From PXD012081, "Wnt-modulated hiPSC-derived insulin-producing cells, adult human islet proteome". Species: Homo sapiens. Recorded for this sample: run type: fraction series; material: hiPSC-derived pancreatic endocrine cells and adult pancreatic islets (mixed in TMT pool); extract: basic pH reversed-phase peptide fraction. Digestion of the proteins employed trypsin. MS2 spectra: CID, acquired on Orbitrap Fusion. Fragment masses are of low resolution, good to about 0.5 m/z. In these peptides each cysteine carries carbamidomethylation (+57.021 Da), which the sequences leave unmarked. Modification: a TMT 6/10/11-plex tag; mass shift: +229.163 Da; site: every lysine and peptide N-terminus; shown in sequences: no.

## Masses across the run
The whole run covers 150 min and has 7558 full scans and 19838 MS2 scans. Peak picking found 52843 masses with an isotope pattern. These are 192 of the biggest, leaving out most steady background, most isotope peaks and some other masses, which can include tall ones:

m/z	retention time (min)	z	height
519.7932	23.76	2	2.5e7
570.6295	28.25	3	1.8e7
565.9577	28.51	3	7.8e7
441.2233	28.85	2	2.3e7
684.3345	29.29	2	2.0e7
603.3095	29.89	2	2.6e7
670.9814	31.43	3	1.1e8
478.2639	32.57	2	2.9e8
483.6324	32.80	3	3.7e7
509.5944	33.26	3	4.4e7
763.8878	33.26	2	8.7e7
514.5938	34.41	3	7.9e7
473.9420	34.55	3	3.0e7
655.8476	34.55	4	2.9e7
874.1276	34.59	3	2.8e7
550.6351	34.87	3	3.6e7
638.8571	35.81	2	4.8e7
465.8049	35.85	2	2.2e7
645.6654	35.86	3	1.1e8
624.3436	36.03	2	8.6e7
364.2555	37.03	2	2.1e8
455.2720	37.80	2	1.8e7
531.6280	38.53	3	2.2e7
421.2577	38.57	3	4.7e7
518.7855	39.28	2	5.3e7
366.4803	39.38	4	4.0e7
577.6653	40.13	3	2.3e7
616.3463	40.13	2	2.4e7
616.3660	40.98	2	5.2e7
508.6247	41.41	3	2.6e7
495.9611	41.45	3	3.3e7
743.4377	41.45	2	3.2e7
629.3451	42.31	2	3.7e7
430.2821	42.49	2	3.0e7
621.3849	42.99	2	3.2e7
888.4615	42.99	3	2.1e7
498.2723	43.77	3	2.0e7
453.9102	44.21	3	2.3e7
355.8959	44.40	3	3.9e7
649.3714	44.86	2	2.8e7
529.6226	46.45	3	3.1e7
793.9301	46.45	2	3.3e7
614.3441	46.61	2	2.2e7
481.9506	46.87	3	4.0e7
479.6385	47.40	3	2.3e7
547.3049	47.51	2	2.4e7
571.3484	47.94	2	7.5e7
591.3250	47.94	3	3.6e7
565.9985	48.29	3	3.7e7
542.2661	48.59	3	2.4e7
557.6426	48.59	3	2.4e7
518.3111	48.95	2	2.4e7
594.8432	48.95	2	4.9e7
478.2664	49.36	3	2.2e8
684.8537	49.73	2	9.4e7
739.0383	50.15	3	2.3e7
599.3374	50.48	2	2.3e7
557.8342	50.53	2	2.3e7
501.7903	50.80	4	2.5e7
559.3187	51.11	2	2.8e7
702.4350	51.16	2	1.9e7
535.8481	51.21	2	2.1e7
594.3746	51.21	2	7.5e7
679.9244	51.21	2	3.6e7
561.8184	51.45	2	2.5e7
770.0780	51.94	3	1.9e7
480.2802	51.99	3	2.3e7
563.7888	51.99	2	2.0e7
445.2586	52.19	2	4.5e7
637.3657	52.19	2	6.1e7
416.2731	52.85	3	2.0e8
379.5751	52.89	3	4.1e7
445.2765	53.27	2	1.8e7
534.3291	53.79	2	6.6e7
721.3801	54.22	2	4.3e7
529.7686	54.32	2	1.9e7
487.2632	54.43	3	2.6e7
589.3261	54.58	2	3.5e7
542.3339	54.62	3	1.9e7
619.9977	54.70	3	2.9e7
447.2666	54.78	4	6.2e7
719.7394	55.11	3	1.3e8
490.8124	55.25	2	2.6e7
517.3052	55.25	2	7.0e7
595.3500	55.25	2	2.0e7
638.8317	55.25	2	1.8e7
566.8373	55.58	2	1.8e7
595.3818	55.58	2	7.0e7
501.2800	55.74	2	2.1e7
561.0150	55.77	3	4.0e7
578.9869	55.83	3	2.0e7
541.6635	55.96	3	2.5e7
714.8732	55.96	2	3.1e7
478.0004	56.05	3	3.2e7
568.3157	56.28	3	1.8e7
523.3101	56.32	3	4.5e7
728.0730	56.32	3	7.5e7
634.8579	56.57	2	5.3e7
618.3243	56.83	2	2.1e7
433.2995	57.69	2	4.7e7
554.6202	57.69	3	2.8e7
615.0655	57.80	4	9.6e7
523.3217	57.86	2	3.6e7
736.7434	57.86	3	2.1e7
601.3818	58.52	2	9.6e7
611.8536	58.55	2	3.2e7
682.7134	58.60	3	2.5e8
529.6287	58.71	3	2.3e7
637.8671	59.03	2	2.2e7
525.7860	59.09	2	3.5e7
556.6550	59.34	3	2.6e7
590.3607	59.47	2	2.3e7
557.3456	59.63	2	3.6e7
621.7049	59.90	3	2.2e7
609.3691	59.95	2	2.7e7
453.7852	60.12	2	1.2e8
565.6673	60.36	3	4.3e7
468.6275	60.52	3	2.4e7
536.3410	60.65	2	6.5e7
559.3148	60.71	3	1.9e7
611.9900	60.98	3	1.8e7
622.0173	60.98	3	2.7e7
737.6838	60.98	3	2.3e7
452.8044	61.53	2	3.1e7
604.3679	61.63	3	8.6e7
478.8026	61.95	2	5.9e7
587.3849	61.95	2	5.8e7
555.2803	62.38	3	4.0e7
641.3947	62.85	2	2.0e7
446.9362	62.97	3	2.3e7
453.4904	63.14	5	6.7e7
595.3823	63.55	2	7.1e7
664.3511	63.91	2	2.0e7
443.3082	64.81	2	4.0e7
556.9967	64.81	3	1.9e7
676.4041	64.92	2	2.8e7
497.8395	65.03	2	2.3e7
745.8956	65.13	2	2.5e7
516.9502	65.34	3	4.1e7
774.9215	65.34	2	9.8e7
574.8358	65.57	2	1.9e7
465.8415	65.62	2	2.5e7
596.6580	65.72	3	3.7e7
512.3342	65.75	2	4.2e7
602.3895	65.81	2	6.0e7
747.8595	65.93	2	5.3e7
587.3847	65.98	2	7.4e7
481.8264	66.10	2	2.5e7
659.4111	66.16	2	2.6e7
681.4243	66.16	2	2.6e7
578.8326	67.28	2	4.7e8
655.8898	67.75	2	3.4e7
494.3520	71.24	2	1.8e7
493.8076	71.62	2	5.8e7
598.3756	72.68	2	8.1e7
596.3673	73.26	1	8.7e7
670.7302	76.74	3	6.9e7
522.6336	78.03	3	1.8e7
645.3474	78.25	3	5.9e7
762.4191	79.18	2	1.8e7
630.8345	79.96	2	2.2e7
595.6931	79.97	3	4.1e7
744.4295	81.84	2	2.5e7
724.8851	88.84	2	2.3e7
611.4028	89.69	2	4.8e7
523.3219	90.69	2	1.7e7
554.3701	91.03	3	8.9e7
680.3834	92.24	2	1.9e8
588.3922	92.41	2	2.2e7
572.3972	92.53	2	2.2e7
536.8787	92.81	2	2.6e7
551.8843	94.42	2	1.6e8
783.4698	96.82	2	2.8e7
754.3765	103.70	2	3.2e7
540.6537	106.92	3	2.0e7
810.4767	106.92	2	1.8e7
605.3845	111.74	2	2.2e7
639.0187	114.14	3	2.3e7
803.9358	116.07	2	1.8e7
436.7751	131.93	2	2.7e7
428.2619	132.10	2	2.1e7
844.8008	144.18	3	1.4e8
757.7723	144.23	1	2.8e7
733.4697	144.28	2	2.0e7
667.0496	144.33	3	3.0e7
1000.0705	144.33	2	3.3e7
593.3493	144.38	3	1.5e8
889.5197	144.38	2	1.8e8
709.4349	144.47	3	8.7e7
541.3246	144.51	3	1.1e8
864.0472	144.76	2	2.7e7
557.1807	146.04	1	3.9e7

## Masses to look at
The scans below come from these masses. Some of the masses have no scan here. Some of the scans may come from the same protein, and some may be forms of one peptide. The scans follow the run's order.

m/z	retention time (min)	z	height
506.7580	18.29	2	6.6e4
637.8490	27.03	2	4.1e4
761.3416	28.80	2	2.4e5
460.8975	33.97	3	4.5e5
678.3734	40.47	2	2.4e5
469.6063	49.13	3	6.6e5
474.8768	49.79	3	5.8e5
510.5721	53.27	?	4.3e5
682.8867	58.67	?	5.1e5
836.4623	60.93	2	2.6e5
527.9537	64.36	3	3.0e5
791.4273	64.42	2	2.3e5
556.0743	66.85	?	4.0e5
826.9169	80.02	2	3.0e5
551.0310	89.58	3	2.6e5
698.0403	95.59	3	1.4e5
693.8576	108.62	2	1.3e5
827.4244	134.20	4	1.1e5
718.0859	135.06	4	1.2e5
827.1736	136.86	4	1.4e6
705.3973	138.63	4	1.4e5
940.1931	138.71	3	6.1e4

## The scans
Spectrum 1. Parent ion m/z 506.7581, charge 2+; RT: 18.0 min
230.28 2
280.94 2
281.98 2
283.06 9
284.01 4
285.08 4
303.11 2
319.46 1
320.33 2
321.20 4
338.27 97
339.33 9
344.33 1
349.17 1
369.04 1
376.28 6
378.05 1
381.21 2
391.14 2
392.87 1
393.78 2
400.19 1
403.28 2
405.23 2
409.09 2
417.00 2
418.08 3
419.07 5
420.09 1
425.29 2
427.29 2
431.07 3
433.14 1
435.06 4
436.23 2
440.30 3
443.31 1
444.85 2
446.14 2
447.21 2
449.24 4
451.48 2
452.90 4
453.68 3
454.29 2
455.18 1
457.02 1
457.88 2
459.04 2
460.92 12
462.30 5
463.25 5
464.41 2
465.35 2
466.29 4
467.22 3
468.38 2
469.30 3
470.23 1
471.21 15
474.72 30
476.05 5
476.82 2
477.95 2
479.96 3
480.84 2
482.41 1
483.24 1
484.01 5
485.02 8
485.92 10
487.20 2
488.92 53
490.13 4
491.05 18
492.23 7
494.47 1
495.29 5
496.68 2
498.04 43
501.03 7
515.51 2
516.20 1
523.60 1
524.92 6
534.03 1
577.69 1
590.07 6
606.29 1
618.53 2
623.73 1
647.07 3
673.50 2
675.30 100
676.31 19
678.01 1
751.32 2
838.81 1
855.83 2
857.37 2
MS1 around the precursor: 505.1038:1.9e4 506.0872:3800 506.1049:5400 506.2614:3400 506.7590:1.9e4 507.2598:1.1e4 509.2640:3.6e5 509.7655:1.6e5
Fragment annotation:
y2	338.27
y4	466.29
b5	675.30
y2-17	321.20
y4-17	449.24
a2	462.30
parent-18^2+	498.04
b5 13C	676.31
First choice: MEGAGYR
Est. probability: 0.80
Not ruled out: anything else (0.20)
Source protein: TBC1 domain family member 17 (TBC1D17, Q9HA65), if the peptide is right

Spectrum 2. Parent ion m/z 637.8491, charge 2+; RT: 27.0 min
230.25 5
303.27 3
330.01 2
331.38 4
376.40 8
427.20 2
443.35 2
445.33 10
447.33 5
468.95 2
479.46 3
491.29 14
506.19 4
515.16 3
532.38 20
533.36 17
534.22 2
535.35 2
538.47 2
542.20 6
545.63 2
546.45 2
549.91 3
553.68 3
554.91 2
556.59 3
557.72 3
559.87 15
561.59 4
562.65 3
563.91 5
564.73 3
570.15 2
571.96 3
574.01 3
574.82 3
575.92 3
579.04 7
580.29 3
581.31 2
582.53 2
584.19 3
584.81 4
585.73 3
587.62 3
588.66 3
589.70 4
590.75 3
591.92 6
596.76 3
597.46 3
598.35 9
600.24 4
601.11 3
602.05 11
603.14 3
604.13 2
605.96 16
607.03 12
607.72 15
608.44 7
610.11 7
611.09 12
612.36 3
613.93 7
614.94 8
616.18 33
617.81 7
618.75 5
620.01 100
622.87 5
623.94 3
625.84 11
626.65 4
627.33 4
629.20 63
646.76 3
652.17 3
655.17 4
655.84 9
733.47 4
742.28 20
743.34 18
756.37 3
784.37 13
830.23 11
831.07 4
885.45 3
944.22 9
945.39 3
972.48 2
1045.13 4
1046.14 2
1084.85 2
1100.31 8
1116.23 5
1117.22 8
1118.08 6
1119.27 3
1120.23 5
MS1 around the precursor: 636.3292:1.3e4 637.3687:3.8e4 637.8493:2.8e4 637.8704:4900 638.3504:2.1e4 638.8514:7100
Fragment annotation:
y5	491.29
y6	620.01
y8	830.23
y9	944.22
b2	445.33
b3	542.20
b4	655.17
b5	784.37
b6	885.45
b7	972.48
b9	1100.31
y6-18	602.05
b2-18	427.20
a4	627.33
parent-18^2+	629.20
y8 13C	831.07
y9 13C	945.39
First choice: TNPIETSGAR
Est. probability: 0.99
Source protein: Slit homolog 1 protein (SLIT1, O75093) (or a close relative)

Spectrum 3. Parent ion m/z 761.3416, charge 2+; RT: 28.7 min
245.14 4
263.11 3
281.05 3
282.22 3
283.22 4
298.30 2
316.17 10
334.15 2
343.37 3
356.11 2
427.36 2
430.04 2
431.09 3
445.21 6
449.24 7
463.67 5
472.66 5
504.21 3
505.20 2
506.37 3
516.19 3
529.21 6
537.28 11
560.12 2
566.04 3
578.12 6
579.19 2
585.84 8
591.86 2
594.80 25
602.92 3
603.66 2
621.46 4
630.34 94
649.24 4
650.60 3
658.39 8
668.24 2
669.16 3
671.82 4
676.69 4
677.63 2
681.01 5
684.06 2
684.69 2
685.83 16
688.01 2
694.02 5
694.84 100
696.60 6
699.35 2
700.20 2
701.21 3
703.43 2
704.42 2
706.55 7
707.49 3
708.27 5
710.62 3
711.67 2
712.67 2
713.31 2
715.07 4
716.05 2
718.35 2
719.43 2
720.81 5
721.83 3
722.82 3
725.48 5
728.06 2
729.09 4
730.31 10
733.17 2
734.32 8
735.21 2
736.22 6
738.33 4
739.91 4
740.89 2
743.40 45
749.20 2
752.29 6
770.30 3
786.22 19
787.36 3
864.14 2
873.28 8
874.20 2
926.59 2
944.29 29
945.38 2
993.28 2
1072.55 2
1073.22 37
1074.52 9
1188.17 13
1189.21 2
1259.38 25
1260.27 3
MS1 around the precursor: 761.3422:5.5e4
Fragment annotation:
y2	263.11
y5	578.12
y7	736.22
y8	864.14
y9	993.28
b3	529.21
b4	658.39
b5	786.22
b6	873.28
b7	944.29
b8	1073.22
b9	1188.17
b10	1259.38
a4	630.34
y5 13C	579.19
b5 13C	787.36
b6 13C	874.20
b7 13C	945.38
b9 13C	1189.21
b10 13C	1260.27
First choice: IGEEQSAEDAED
Est. probability: 0.99
Source protein: Histone-binding protein RBBP7 (RBBP7, Q16576)

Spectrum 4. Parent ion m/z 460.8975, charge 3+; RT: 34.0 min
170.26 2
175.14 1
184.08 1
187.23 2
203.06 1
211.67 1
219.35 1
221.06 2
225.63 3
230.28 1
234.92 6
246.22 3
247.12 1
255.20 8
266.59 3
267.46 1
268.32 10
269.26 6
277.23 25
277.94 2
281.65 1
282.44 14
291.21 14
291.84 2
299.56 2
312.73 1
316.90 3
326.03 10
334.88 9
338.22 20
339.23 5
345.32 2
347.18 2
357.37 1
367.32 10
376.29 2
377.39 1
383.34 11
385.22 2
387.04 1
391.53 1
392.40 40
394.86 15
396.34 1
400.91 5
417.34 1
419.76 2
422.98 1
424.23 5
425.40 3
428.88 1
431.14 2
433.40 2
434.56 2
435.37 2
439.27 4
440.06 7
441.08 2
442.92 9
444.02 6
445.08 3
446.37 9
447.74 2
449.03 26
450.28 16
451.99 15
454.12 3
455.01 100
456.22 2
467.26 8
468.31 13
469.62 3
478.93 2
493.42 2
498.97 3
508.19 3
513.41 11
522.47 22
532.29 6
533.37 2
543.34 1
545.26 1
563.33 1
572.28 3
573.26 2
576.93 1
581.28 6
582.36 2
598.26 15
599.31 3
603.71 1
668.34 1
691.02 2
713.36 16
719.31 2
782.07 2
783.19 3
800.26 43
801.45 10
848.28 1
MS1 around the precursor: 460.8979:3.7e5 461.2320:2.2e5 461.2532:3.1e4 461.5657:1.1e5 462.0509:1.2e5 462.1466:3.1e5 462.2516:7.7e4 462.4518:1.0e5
Fragment annotation:
y2	338.22
y3	467.26
y4	598.26
y5	713.36
y6	800.26
y6^2+	400.91
b1	367.32
b2	468.31
b4^2+	334.88
b5^2+	392.40
b7^2+	522.47
b5-18^2+	383.34
b7-18^2+	513.41
b3^2+ or y4-17^2+	291.21
b2-18 or y3-17	450.28
parent-18^3+	455.01
y4 13C	599.31
y6 13C	801.45
First choice: HTLSDMEYR
Est. probability: 0.99
Source protein: Protein POF1B (POF1B, Q8WVV4)

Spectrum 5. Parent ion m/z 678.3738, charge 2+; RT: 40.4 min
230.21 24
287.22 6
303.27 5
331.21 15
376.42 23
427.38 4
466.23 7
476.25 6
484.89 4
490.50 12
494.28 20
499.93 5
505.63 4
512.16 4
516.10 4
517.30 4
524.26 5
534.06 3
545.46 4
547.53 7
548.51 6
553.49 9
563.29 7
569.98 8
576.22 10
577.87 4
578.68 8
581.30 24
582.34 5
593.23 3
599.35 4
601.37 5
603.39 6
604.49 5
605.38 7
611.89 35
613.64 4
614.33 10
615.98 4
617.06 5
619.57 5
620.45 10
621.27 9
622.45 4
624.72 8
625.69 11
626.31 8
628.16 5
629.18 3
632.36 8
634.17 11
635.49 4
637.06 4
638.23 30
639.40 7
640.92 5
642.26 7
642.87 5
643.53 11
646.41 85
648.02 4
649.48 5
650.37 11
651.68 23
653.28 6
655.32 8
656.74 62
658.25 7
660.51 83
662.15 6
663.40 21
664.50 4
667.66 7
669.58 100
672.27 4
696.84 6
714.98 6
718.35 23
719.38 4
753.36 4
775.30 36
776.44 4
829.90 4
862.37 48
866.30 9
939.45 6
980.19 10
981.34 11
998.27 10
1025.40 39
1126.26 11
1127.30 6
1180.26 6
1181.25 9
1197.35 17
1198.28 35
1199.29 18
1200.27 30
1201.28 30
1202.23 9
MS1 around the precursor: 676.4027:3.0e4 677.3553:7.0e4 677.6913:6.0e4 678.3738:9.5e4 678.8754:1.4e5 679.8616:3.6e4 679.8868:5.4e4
Fragment annotation:
y1	376.42
y2	490.50
y4	718.35
y5	775.30
y6	862.37
y7	1025.40
b1	331.21
b2	494.28
b3	581.30
b4	638.23
b6	866.30
b7	980.19
y3-18	603.39
b2-18	476.25
b3-18	563.29
a1	303.27
a2	466.23
parent-18^2+	669.58
b3 13C	582.34
b4 13C	639.40
y4 13C	719.38
y5 13C	776.44
First choice: TYSGPMNK
Est. probability: 0.99
Source protein: Protein POF1B (POF1B, Q8WVV4)

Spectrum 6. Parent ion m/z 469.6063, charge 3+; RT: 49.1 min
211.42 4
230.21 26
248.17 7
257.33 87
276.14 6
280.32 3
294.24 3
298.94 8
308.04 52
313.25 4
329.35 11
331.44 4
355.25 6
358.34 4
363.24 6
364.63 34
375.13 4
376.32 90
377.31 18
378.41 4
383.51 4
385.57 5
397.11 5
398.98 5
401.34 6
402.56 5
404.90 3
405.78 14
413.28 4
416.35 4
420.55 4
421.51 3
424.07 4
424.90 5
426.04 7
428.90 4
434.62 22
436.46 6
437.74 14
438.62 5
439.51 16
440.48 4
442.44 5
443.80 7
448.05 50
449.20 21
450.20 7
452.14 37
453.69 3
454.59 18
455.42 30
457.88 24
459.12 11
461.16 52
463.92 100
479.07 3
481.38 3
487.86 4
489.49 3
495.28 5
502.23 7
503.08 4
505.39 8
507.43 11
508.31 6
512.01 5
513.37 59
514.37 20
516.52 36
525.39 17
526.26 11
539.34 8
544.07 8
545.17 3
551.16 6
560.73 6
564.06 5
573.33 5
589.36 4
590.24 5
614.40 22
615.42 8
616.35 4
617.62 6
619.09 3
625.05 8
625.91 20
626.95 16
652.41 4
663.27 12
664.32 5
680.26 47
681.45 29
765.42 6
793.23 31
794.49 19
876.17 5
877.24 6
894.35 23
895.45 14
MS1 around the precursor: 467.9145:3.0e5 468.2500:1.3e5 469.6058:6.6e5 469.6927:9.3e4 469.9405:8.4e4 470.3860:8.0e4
Fragment annotation:
y1	376.32
y2	513.37
y2^2+	257.33
y3	614.40
y4^2+	364.63
b4	680.26
b5	793.23
b6	894.35
b6^2+	448.05
b7^2+	516.52
parent-18^3+	463.92
y2 13C	514.37
y3 13C	615.42
b6 13C	895.45
First choice: FSSEITHK
Est. probability: 0.99
Source protein: E3 ubiquitin-protein ligase UBR2 (UBR2, Q8IWV8)

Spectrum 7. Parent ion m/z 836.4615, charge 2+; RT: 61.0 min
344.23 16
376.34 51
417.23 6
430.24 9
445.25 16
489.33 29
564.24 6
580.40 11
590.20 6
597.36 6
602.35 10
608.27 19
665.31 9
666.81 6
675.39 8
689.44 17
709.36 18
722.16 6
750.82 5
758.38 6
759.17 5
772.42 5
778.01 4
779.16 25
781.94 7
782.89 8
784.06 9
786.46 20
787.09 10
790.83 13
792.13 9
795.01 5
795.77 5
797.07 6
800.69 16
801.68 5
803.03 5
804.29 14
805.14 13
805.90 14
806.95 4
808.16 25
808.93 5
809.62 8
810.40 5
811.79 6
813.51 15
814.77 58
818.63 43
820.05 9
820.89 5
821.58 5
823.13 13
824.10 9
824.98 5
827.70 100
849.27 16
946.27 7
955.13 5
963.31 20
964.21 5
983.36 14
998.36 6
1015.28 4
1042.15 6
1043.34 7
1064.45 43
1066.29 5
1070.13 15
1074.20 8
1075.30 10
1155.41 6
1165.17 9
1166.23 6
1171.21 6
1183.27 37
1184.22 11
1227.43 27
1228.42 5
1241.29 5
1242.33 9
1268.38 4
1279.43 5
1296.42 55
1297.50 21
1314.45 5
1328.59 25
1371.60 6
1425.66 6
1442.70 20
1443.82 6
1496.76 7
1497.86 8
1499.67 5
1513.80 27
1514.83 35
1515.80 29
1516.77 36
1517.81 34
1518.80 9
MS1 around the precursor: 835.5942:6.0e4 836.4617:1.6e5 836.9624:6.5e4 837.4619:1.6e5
Fragment annotation:
y1	376.34
y2	489.33
y3	602.35
y4	689.44
y5	849.27
y6	963.31
y7	1064.45
y8	1227.43
y9	1328.59
b1	344.23
b2	445.25
b3	608.27
b4	709.36
b6	983.36
b8	1183.27
b9	1296.42
b3-18	590.20
b9-17	1279.43
a2	417.23
a3	580.40
parent-18^2+	827.70
y6 13C	964.21
b8 13C	1184.22
y8 13C	1228.42
b9 13C	1297.50
First choice: NTYTNCSLIK
Est. probability: 0.99
Source protein: Cyclin-dependent kinase 8 (CDK8, P49336)

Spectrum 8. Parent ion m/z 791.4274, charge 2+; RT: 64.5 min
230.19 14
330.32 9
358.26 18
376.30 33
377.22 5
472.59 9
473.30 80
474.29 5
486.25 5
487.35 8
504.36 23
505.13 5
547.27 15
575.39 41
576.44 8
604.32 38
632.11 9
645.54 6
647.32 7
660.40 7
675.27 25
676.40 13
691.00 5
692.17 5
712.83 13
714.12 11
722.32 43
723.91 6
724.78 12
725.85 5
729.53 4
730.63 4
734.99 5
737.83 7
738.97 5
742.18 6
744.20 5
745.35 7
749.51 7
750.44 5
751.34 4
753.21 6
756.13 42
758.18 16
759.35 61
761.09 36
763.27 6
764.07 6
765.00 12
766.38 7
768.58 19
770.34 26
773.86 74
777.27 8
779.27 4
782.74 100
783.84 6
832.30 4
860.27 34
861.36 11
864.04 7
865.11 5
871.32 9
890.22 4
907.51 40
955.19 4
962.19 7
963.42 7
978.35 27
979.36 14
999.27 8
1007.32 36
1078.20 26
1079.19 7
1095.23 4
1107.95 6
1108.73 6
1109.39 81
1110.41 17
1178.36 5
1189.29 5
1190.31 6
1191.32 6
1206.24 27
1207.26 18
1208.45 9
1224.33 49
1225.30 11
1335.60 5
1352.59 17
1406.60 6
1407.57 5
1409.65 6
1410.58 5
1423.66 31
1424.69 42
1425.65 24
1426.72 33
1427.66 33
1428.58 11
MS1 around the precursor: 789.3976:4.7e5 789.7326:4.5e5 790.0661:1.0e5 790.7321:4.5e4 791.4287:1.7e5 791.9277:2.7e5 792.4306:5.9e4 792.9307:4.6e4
Fragment annotation:
y1	376.30
y2	504.36
y3	575.39
y4	722.32
y6	907.51
y7	978.35
y8	1109.39
y9	1224.33
b2	473.30
b3	604.32
b4	675.27
b6	860.27
b7	1007.32
b8	1078.20
y2-18	486.25
b9-17	1189.29
a4	647.32
a6	832.30
b1 or y1-18	358.26
parent-18^2+	782.74
y1 13C	377.22
b2 13C	474.29
y3 13C	576.44
b4 13C	676.40
b6 13C	861.36
y7 13C	979.36
b8 13C	1079.19
y8 13C	1110.41
y9 13C	1225.30
First choice: QDMANAFAQK
Est. probability: 0.99
Source protein: Engulfment and cell motility protein 2 (ELMO2, Q96JJ3)

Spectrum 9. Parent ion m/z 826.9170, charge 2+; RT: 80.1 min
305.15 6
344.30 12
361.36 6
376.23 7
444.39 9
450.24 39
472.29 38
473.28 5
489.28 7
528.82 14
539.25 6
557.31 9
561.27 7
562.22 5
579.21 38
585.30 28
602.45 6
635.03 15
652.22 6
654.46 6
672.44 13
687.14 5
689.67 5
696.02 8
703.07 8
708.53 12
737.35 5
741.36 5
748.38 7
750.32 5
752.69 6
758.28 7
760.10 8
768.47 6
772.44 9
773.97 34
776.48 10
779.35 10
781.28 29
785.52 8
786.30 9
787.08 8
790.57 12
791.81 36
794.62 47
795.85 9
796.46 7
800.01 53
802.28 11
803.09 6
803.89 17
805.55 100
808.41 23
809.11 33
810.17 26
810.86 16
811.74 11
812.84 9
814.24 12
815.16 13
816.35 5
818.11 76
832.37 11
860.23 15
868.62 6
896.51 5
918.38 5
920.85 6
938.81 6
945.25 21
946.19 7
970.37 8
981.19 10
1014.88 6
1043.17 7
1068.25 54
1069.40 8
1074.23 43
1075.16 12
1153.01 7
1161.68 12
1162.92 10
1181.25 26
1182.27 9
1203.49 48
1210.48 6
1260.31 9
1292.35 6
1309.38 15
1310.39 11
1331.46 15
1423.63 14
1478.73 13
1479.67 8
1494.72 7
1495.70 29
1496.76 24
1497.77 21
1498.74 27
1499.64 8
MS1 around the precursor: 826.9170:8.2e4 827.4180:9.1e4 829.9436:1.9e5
Fragment annotation:
y4	450.24
y5	579.21
y8	981.19
y9	1068.25
y10	1181.25
y11	1309.38
b1	344.30
b2	472.29
b3	585.30
b4	672.44
b5	832.37
b6	945.25
b7	1074.23
b8	1203.49
b10	1331.46
b11	1478.73
y2-17	305.15
y3-17	376.23
y5-18	561.27
b4-18	654.46
b5-18	814.24
b5-17	815.16
a3	557.31
parent-18^2+	818.11
b2 13C	473.28
b5-17 13C	816.35
b6 13C	946.19
y9 13C	1069.40
b7 13C	1075.16
y10 13C	1182.27
y11 13C	1310.39
b11 13C	1479.67
First choice: NQISCIEEGAFR
Est. probability: 0.99
Source protein: Slit homolog 1 protein (SLIT1, O75093)

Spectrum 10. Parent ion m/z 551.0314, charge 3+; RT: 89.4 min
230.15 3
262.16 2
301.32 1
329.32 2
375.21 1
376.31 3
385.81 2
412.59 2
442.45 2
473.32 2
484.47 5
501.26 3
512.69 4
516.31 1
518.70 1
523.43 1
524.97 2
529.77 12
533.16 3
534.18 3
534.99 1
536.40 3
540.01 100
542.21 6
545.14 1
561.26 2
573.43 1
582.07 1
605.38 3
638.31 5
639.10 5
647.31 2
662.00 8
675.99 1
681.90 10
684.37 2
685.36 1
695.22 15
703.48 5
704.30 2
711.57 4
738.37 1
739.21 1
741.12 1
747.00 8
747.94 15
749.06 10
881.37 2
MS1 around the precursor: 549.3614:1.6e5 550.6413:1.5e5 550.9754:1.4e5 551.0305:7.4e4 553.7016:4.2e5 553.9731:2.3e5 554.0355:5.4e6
Fragment annotation:
y1	376.31
y4^2+	484.47
y6^2+	605.38
y7^2+	662.00
b2	442.45
b7^2+	638.31
y5-18^2+	540.01
First choice: VLIEAYKK
Est. probability: 0.85
Not ruled out: anything else (0.15)
Source protein: E3 ubiquitin-protein ligase UBR2 (UBR2, Q8IWV8)

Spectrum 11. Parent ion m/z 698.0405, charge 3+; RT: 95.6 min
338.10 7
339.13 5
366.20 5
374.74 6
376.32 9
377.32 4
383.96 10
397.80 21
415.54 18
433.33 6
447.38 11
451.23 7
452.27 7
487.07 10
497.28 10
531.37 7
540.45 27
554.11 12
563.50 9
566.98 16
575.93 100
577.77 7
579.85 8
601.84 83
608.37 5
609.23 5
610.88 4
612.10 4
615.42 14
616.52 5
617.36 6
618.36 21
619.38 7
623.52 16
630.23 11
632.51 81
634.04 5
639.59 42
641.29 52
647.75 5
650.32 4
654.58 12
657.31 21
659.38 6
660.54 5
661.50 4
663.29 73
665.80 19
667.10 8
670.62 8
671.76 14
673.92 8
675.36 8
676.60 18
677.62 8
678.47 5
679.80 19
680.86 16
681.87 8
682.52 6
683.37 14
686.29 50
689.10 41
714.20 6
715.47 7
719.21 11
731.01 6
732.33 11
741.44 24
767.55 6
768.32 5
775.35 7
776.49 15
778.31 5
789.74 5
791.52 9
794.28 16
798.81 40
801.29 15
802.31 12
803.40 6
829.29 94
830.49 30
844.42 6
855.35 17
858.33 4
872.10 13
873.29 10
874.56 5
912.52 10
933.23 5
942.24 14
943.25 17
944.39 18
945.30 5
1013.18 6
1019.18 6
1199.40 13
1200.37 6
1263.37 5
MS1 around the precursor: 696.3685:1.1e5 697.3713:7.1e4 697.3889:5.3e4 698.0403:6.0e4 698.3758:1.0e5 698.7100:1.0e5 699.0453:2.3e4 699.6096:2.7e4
Fragment annotation:
y6	732.33
y7	829.29
y8	942.24
y11	1199.40
b4	657.31
b5	794.28
b5^2+	397.80
b6^2+	447.38
b8^2+	540.45
b9^2+	575.93
b10^2+	632.51
b11-18^2+	671.76
y7 13C	830.49
y11 13C	1200.37
First choice: ALQN(deam)HVGEALPPEMVTR
Est. probability: 0.60
Not ruled out: ALQ(deam)NHVGEALPPEMVTR (0.35)
Source protein: MTOR-associated protein MEAK7 (MEAK7, Q6P9B6)

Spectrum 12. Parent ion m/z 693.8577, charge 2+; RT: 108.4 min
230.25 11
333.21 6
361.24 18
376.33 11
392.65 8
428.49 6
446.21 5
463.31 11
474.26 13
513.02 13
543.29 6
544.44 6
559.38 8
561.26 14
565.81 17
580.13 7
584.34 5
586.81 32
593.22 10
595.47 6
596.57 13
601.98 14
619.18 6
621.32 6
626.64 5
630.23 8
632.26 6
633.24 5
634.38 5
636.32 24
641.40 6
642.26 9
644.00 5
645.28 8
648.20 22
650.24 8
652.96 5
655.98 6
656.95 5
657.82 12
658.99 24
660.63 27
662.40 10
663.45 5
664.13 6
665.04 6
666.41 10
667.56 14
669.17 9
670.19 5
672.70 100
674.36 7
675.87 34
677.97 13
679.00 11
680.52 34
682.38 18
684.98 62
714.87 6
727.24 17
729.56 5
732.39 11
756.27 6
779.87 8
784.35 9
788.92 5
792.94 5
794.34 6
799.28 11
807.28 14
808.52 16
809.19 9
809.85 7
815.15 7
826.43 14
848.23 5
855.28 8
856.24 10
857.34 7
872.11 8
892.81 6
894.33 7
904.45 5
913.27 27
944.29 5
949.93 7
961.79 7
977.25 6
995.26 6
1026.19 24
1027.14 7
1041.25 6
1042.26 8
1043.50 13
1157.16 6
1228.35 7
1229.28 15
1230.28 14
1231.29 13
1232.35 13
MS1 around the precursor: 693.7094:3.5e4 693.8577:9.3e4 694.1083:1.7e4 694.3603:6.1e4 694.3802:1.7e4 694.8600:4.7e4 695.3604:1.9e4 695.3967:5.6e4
Fragment annotation:
y5	580.13
y6	727.24
y7	826.43
y8	913.27
y9	1026.19
b1	361.24
b2	474.26
b3	561.26
b5	807.28
b6	894.33
b3-18	543.29
b4-18	642.26
a1	333.21
a2	446.21
a4	632.26
parent-18^2+	684.98
y9 13C	1027.14
First choice: MLSVFSTCGR
Est. probability: 0.99
Source protein: Protein HIRA (HIRA, P54198)

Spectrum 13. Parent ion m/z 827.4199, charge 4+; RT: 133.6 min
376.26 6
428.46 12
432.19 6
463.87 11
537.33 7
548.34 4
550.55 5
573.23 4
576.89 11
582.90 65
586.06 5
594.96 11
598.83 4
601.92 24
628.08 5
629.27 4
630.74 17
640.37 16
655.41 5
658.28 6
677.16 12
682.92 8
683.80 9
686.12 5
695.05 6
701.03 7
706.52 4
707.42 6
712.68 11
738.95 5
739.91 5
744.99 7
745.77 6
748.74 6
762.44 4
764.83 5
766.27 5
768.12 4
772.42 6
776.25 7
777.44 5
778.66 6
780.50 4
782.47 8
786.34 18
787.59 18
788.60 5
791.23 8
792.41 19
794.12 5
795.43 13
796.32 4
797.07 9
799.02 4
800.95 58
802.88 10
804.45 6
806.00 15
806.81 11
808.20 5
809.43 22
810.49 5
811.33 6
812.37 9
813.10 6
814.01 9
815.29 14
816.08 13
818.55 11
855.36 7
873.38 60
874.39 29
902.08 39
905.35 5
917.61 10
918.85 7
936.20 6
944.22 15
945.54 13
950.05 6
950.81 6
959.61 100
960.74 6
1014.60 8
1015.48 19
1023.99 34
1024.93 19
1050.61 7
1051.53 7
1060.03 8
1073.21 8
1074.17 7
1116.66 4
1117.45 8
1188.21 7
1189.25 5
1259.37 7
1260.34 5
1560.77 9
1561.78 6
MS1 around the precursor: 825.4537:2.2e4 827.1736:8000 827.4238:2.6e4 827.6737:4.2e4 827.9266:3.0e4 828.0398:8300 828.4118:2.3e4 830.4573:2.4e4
Fragment annotation:
y1	376.26
y3	548.34
y14^2+	873.38
y14^3+	582.90
y15^2+	902.08
y15^3+	601.92
y16^2+	959.61
y17^2+	1023.99
b4	658.28
b5	787.59
b7	945.54
a7	917.61
b4-18 or y16^3+	640.37
b5 13C	788.60
First choice: IGEEQ(deam)SAEDAEDGPPELLFIHGGHTAK
Est. probability: 0.80
Not ruled out: IGEEQSAEDAEDGPPELLFIHGGHTAK at M+1 (0.10)
Source protein: Histone-binding protein RBBP7 (RBBP7, Q16576)

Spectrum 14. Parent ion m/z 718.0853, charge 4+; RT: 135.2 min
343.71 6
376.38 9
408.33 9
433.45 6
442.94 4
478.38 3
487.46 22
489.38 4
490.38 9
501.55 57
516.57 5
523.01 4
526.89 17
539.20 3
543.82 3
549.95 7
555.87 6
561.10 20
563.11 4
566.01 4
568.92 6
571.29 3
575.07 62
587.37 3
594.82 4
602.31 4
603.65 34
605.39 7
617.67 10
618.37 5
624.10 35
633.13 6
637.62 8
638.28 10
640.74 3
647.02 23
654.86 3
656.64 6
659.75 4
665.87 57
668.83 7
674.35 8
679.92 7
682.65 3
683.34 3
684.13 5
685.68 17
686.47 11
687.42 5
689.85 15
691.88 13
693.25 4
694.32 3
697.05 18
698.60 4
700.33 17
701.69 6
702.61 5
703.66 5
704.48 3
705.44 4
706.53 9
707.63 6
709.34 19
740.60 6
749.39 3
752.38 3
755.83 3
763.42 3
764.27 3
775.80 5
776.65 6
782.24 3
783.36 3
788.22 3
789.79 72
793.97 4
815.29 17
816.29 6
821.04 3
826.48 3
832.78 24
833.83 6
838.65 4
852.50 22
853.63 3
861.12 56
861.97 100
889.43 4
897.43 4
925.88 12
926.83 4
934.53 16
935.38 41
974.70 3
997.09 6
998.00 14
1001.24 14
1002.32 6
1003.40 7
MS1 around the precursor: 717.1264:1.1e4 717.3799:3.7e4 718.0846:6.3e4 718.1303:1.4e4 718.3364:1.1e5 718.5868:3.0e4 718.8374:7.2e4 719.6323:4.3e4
Fragment annotation:
y1	376.38
y2	490.38
y3	605.39
y11^2+	789.79
y11^3+	526.89
y13^2+	861.12
y14^2+	935.38
y14^3+	624.10
b3	571.29
b5	815.29
b5^2+	408.33
b6^2+	501.55
b9^2+	647.02
y13-18^2+	852.50
b7^2+ or y13^3+	575.07
b8^2+ or y8^2+	603.65
y12^2+ or b12^2+	832.78
b5 13C	816.29
First choice: HGFDEWFGSPNCHFGPYDNK
Est. probability: 0.99
Source protein: N-acetylgalactosamine-6-sulfatase (GALNS, P34059)

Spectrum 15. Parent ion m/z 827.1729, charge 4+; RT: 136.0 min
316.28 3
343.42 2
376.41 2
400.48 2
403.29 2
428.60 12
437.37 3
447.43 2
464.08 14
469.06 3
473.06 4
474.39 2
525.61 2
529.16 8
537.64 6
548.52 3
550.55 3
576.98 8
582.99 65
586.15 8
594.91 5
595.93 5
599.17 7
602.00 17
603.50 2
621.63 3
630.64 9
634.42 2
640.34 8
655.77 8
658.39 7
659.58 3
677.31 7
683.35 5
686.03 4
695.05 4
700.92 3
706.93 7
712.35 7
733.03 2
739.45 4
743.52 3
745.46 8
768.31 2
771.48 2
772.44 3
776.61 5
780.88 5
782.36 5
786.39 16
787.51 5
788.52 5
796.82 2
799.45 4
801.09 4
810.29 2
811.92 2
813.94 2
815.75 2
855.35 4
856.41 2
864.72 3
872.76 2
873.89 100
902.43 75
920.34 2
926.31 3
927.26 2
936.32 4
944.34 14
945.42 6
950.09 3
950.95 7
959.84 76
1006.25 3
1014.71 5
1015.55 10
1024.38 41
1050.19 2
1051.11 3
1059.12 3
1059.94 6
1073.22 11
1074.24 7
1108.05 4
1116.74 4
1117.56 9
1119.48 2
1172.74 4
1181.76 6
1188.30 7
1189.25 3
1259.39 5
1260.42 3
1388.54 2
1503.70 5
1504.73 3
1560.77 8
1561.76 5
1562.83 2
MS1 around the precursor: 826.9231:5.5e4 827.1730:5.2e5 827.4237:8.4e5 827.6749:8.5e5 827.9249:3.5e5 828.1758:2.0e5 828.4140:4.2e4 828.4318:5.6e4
Against scan 3, the neutral mass is about 1783.99 Da heavier. Recurring here: that scan's b3, b4, b5, b7, b8 and b10.
Fragment annotation:
y6	799.45
y7	936.32
y14^2+	873.89
y14^3+	582.99
y15^2+	902.43
y15^3+	602.00
y16^2+	959.84
y17^2+	1024.38
y19^2+	1117.56
y20^2+	1181.76
b3	529.16
b4	658.39
b5	786.39
b7	944.34
b8	1073.22
b10	1259.39
b10^2+	630.64
b11	1388.54
b12	1503.70
b13	1560.77
b13^2+	780.88
b6-18	855.35
y14-18^3+ or y14-17^3+	576.98
b4 13C	659.58
b5 13C	787.51
b6-18 13C	856.41
b7 13C	945.42
b8 13C	1074.24
b10 13C	1260.42
b12 13C	1504.73
b13 13C	1561.76
First choice: IGEEQSAEDAEDGPPELLFIHGGHTAK
Est. probability: 0.99
Source protein: Histone-binding protein RBBP7 (RBBP7, Q16576)

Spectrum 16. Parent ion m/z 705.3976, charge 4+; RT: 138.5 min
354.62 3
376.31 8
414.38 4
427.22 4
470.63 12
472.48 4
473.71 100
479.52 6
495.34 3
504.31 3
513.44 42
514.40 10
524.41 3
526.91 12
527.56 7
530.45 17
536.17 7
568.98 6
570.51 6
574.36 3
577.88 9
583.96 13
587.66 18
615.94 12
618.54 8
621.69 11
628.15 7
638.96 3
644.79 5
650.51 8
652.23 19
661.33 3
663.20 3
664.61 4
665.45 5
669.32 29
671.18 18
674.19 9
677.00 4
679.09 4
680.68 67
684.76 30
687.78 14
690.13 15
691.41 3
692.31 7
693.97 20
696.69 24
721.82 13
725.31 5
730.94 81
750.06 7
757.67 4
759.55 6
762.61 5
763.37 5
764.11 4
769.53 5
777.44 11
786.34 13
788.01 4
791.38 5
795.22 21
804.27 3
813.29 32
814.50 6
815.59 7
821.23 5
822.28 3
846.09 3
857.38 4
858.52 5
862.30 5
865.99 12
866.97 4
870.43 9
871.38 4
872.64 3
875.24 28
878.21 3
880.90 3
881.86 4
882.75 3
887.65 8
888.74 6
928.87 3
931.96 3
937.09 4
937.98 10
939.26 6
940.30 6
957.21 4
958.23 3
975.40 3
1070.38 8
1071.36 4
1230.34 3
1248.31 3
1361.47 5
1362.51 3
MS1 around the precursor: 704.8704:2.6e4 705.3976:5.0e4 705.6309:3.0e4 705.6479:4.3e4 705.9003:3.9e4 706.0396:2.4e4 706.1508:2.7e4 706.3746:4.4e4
Fragment annotation:
y1	376.31
y4^2+	473.71
y6^2+	587.66
y7^2+	652.23
y8^2+	680.68
y10^2+	795.22
y11^2+	875.24
y11^3+	583.96
y12^3+	621.69
y13^3+	650.51
b2	414.38
b3	513.44
b6	870.43
b9^2+	615.94
b15^2+	937.98
y11-18^2+	865.99
b3-18	495.34
b3 13C	514.40
b6 13C	871.38
First choice: AIVPPYSLCQTGEDLPKDK
Est. probability: 0.99
Source protein: OTU domain-containing protein 4 (OTUD4, Q01804)

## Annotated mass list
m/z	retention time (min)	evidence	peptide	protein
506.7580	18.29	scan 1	MEGAGYR (uncertain)	TBC1D17, if the peptide is right
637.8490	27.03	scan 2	TNPIETSGAR	SLIT1 (or a close relative)
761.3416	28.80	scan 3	IGEEQSAEDAED	RBBP7
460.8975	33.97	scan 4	HTLSDMEYR	POF1B
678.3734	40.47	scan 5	TYSGPMNK	POF1B
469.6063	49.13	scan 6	FSSEITHK	UBR2
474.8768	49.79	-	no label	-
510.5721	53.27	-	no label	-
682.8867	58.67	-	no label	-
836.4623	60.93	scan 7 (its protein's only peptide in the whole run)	NTYTNCSLIK	CDK8 (rests on one peptide)
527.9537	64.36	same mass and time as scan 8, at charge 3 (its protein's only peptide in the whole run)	QDMANAFAQK	ELMO2 (rests on one peptide)
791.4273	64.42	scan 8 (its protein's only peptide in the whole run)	QDMANAFAQK	ELMO2 (rests on one peptide)
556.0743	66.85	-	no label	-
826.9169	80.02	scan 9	NQISCIEEGAFR	SLIT1
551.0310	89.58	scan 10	VLIEAYKK	UBR2
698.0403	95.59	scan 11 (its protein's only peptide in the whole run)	ALQN(deam)HVGEALPPEMVTR (site uncertain)	MEAK7 (rests on one peptide)
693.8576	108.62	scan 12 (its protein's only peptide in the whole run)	MLSVFSTCGR	HIRA (rests on one peptide)
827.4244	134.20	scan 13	IGEEQ(deam)SAEDAEDGPPELLFIHGGHTAK (uncertain)	RBBP7
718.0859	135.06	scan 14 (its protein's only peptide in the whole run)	HGFDEWFGSPNCHFGPYDNK	GALNS (rests on one peptide)
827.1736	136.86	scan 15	IGEEQSAEDAEDGPPELLFIHGGHTAK	RBBP7
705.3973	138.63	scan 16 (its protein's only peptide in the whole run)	AIVPPYSLCQTGEDLPKDK	OTUD4 (rests on one peptide)
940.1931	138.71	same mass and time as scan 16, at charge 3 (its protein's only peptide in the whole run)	AIVPPYSLCQTGEDLPKDK	OTUD4 (rests on one peptide)

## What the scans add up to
- Scans 2 and 9: 2 peptides of Slit homolog 1 protein (SLIT1, O75093). These scans cover residues 167-178 and 456-465 of its 1534 residues. 1 of the peptides could also come from a close relative.
- Scans 3, 13 and 15: 2 peptides of Histone-binding protein RBBP7 (RBBP7, Q16576). These scans cover residues 349-375 of its 425 residues.
- Scans 4 and 5: 2 peptides of Protein POF1B (POF1B, Q8WVV4). These scans cover residues 54-61 and 410-418 of its 589 residues.
- Scans 6 and 10: 2 peptides of E3 ubiquitin-protein ligase UBR2 (UBR2, Q8IWV8). These scans cover residues 561-568 and 733-740 of its 1755 residues.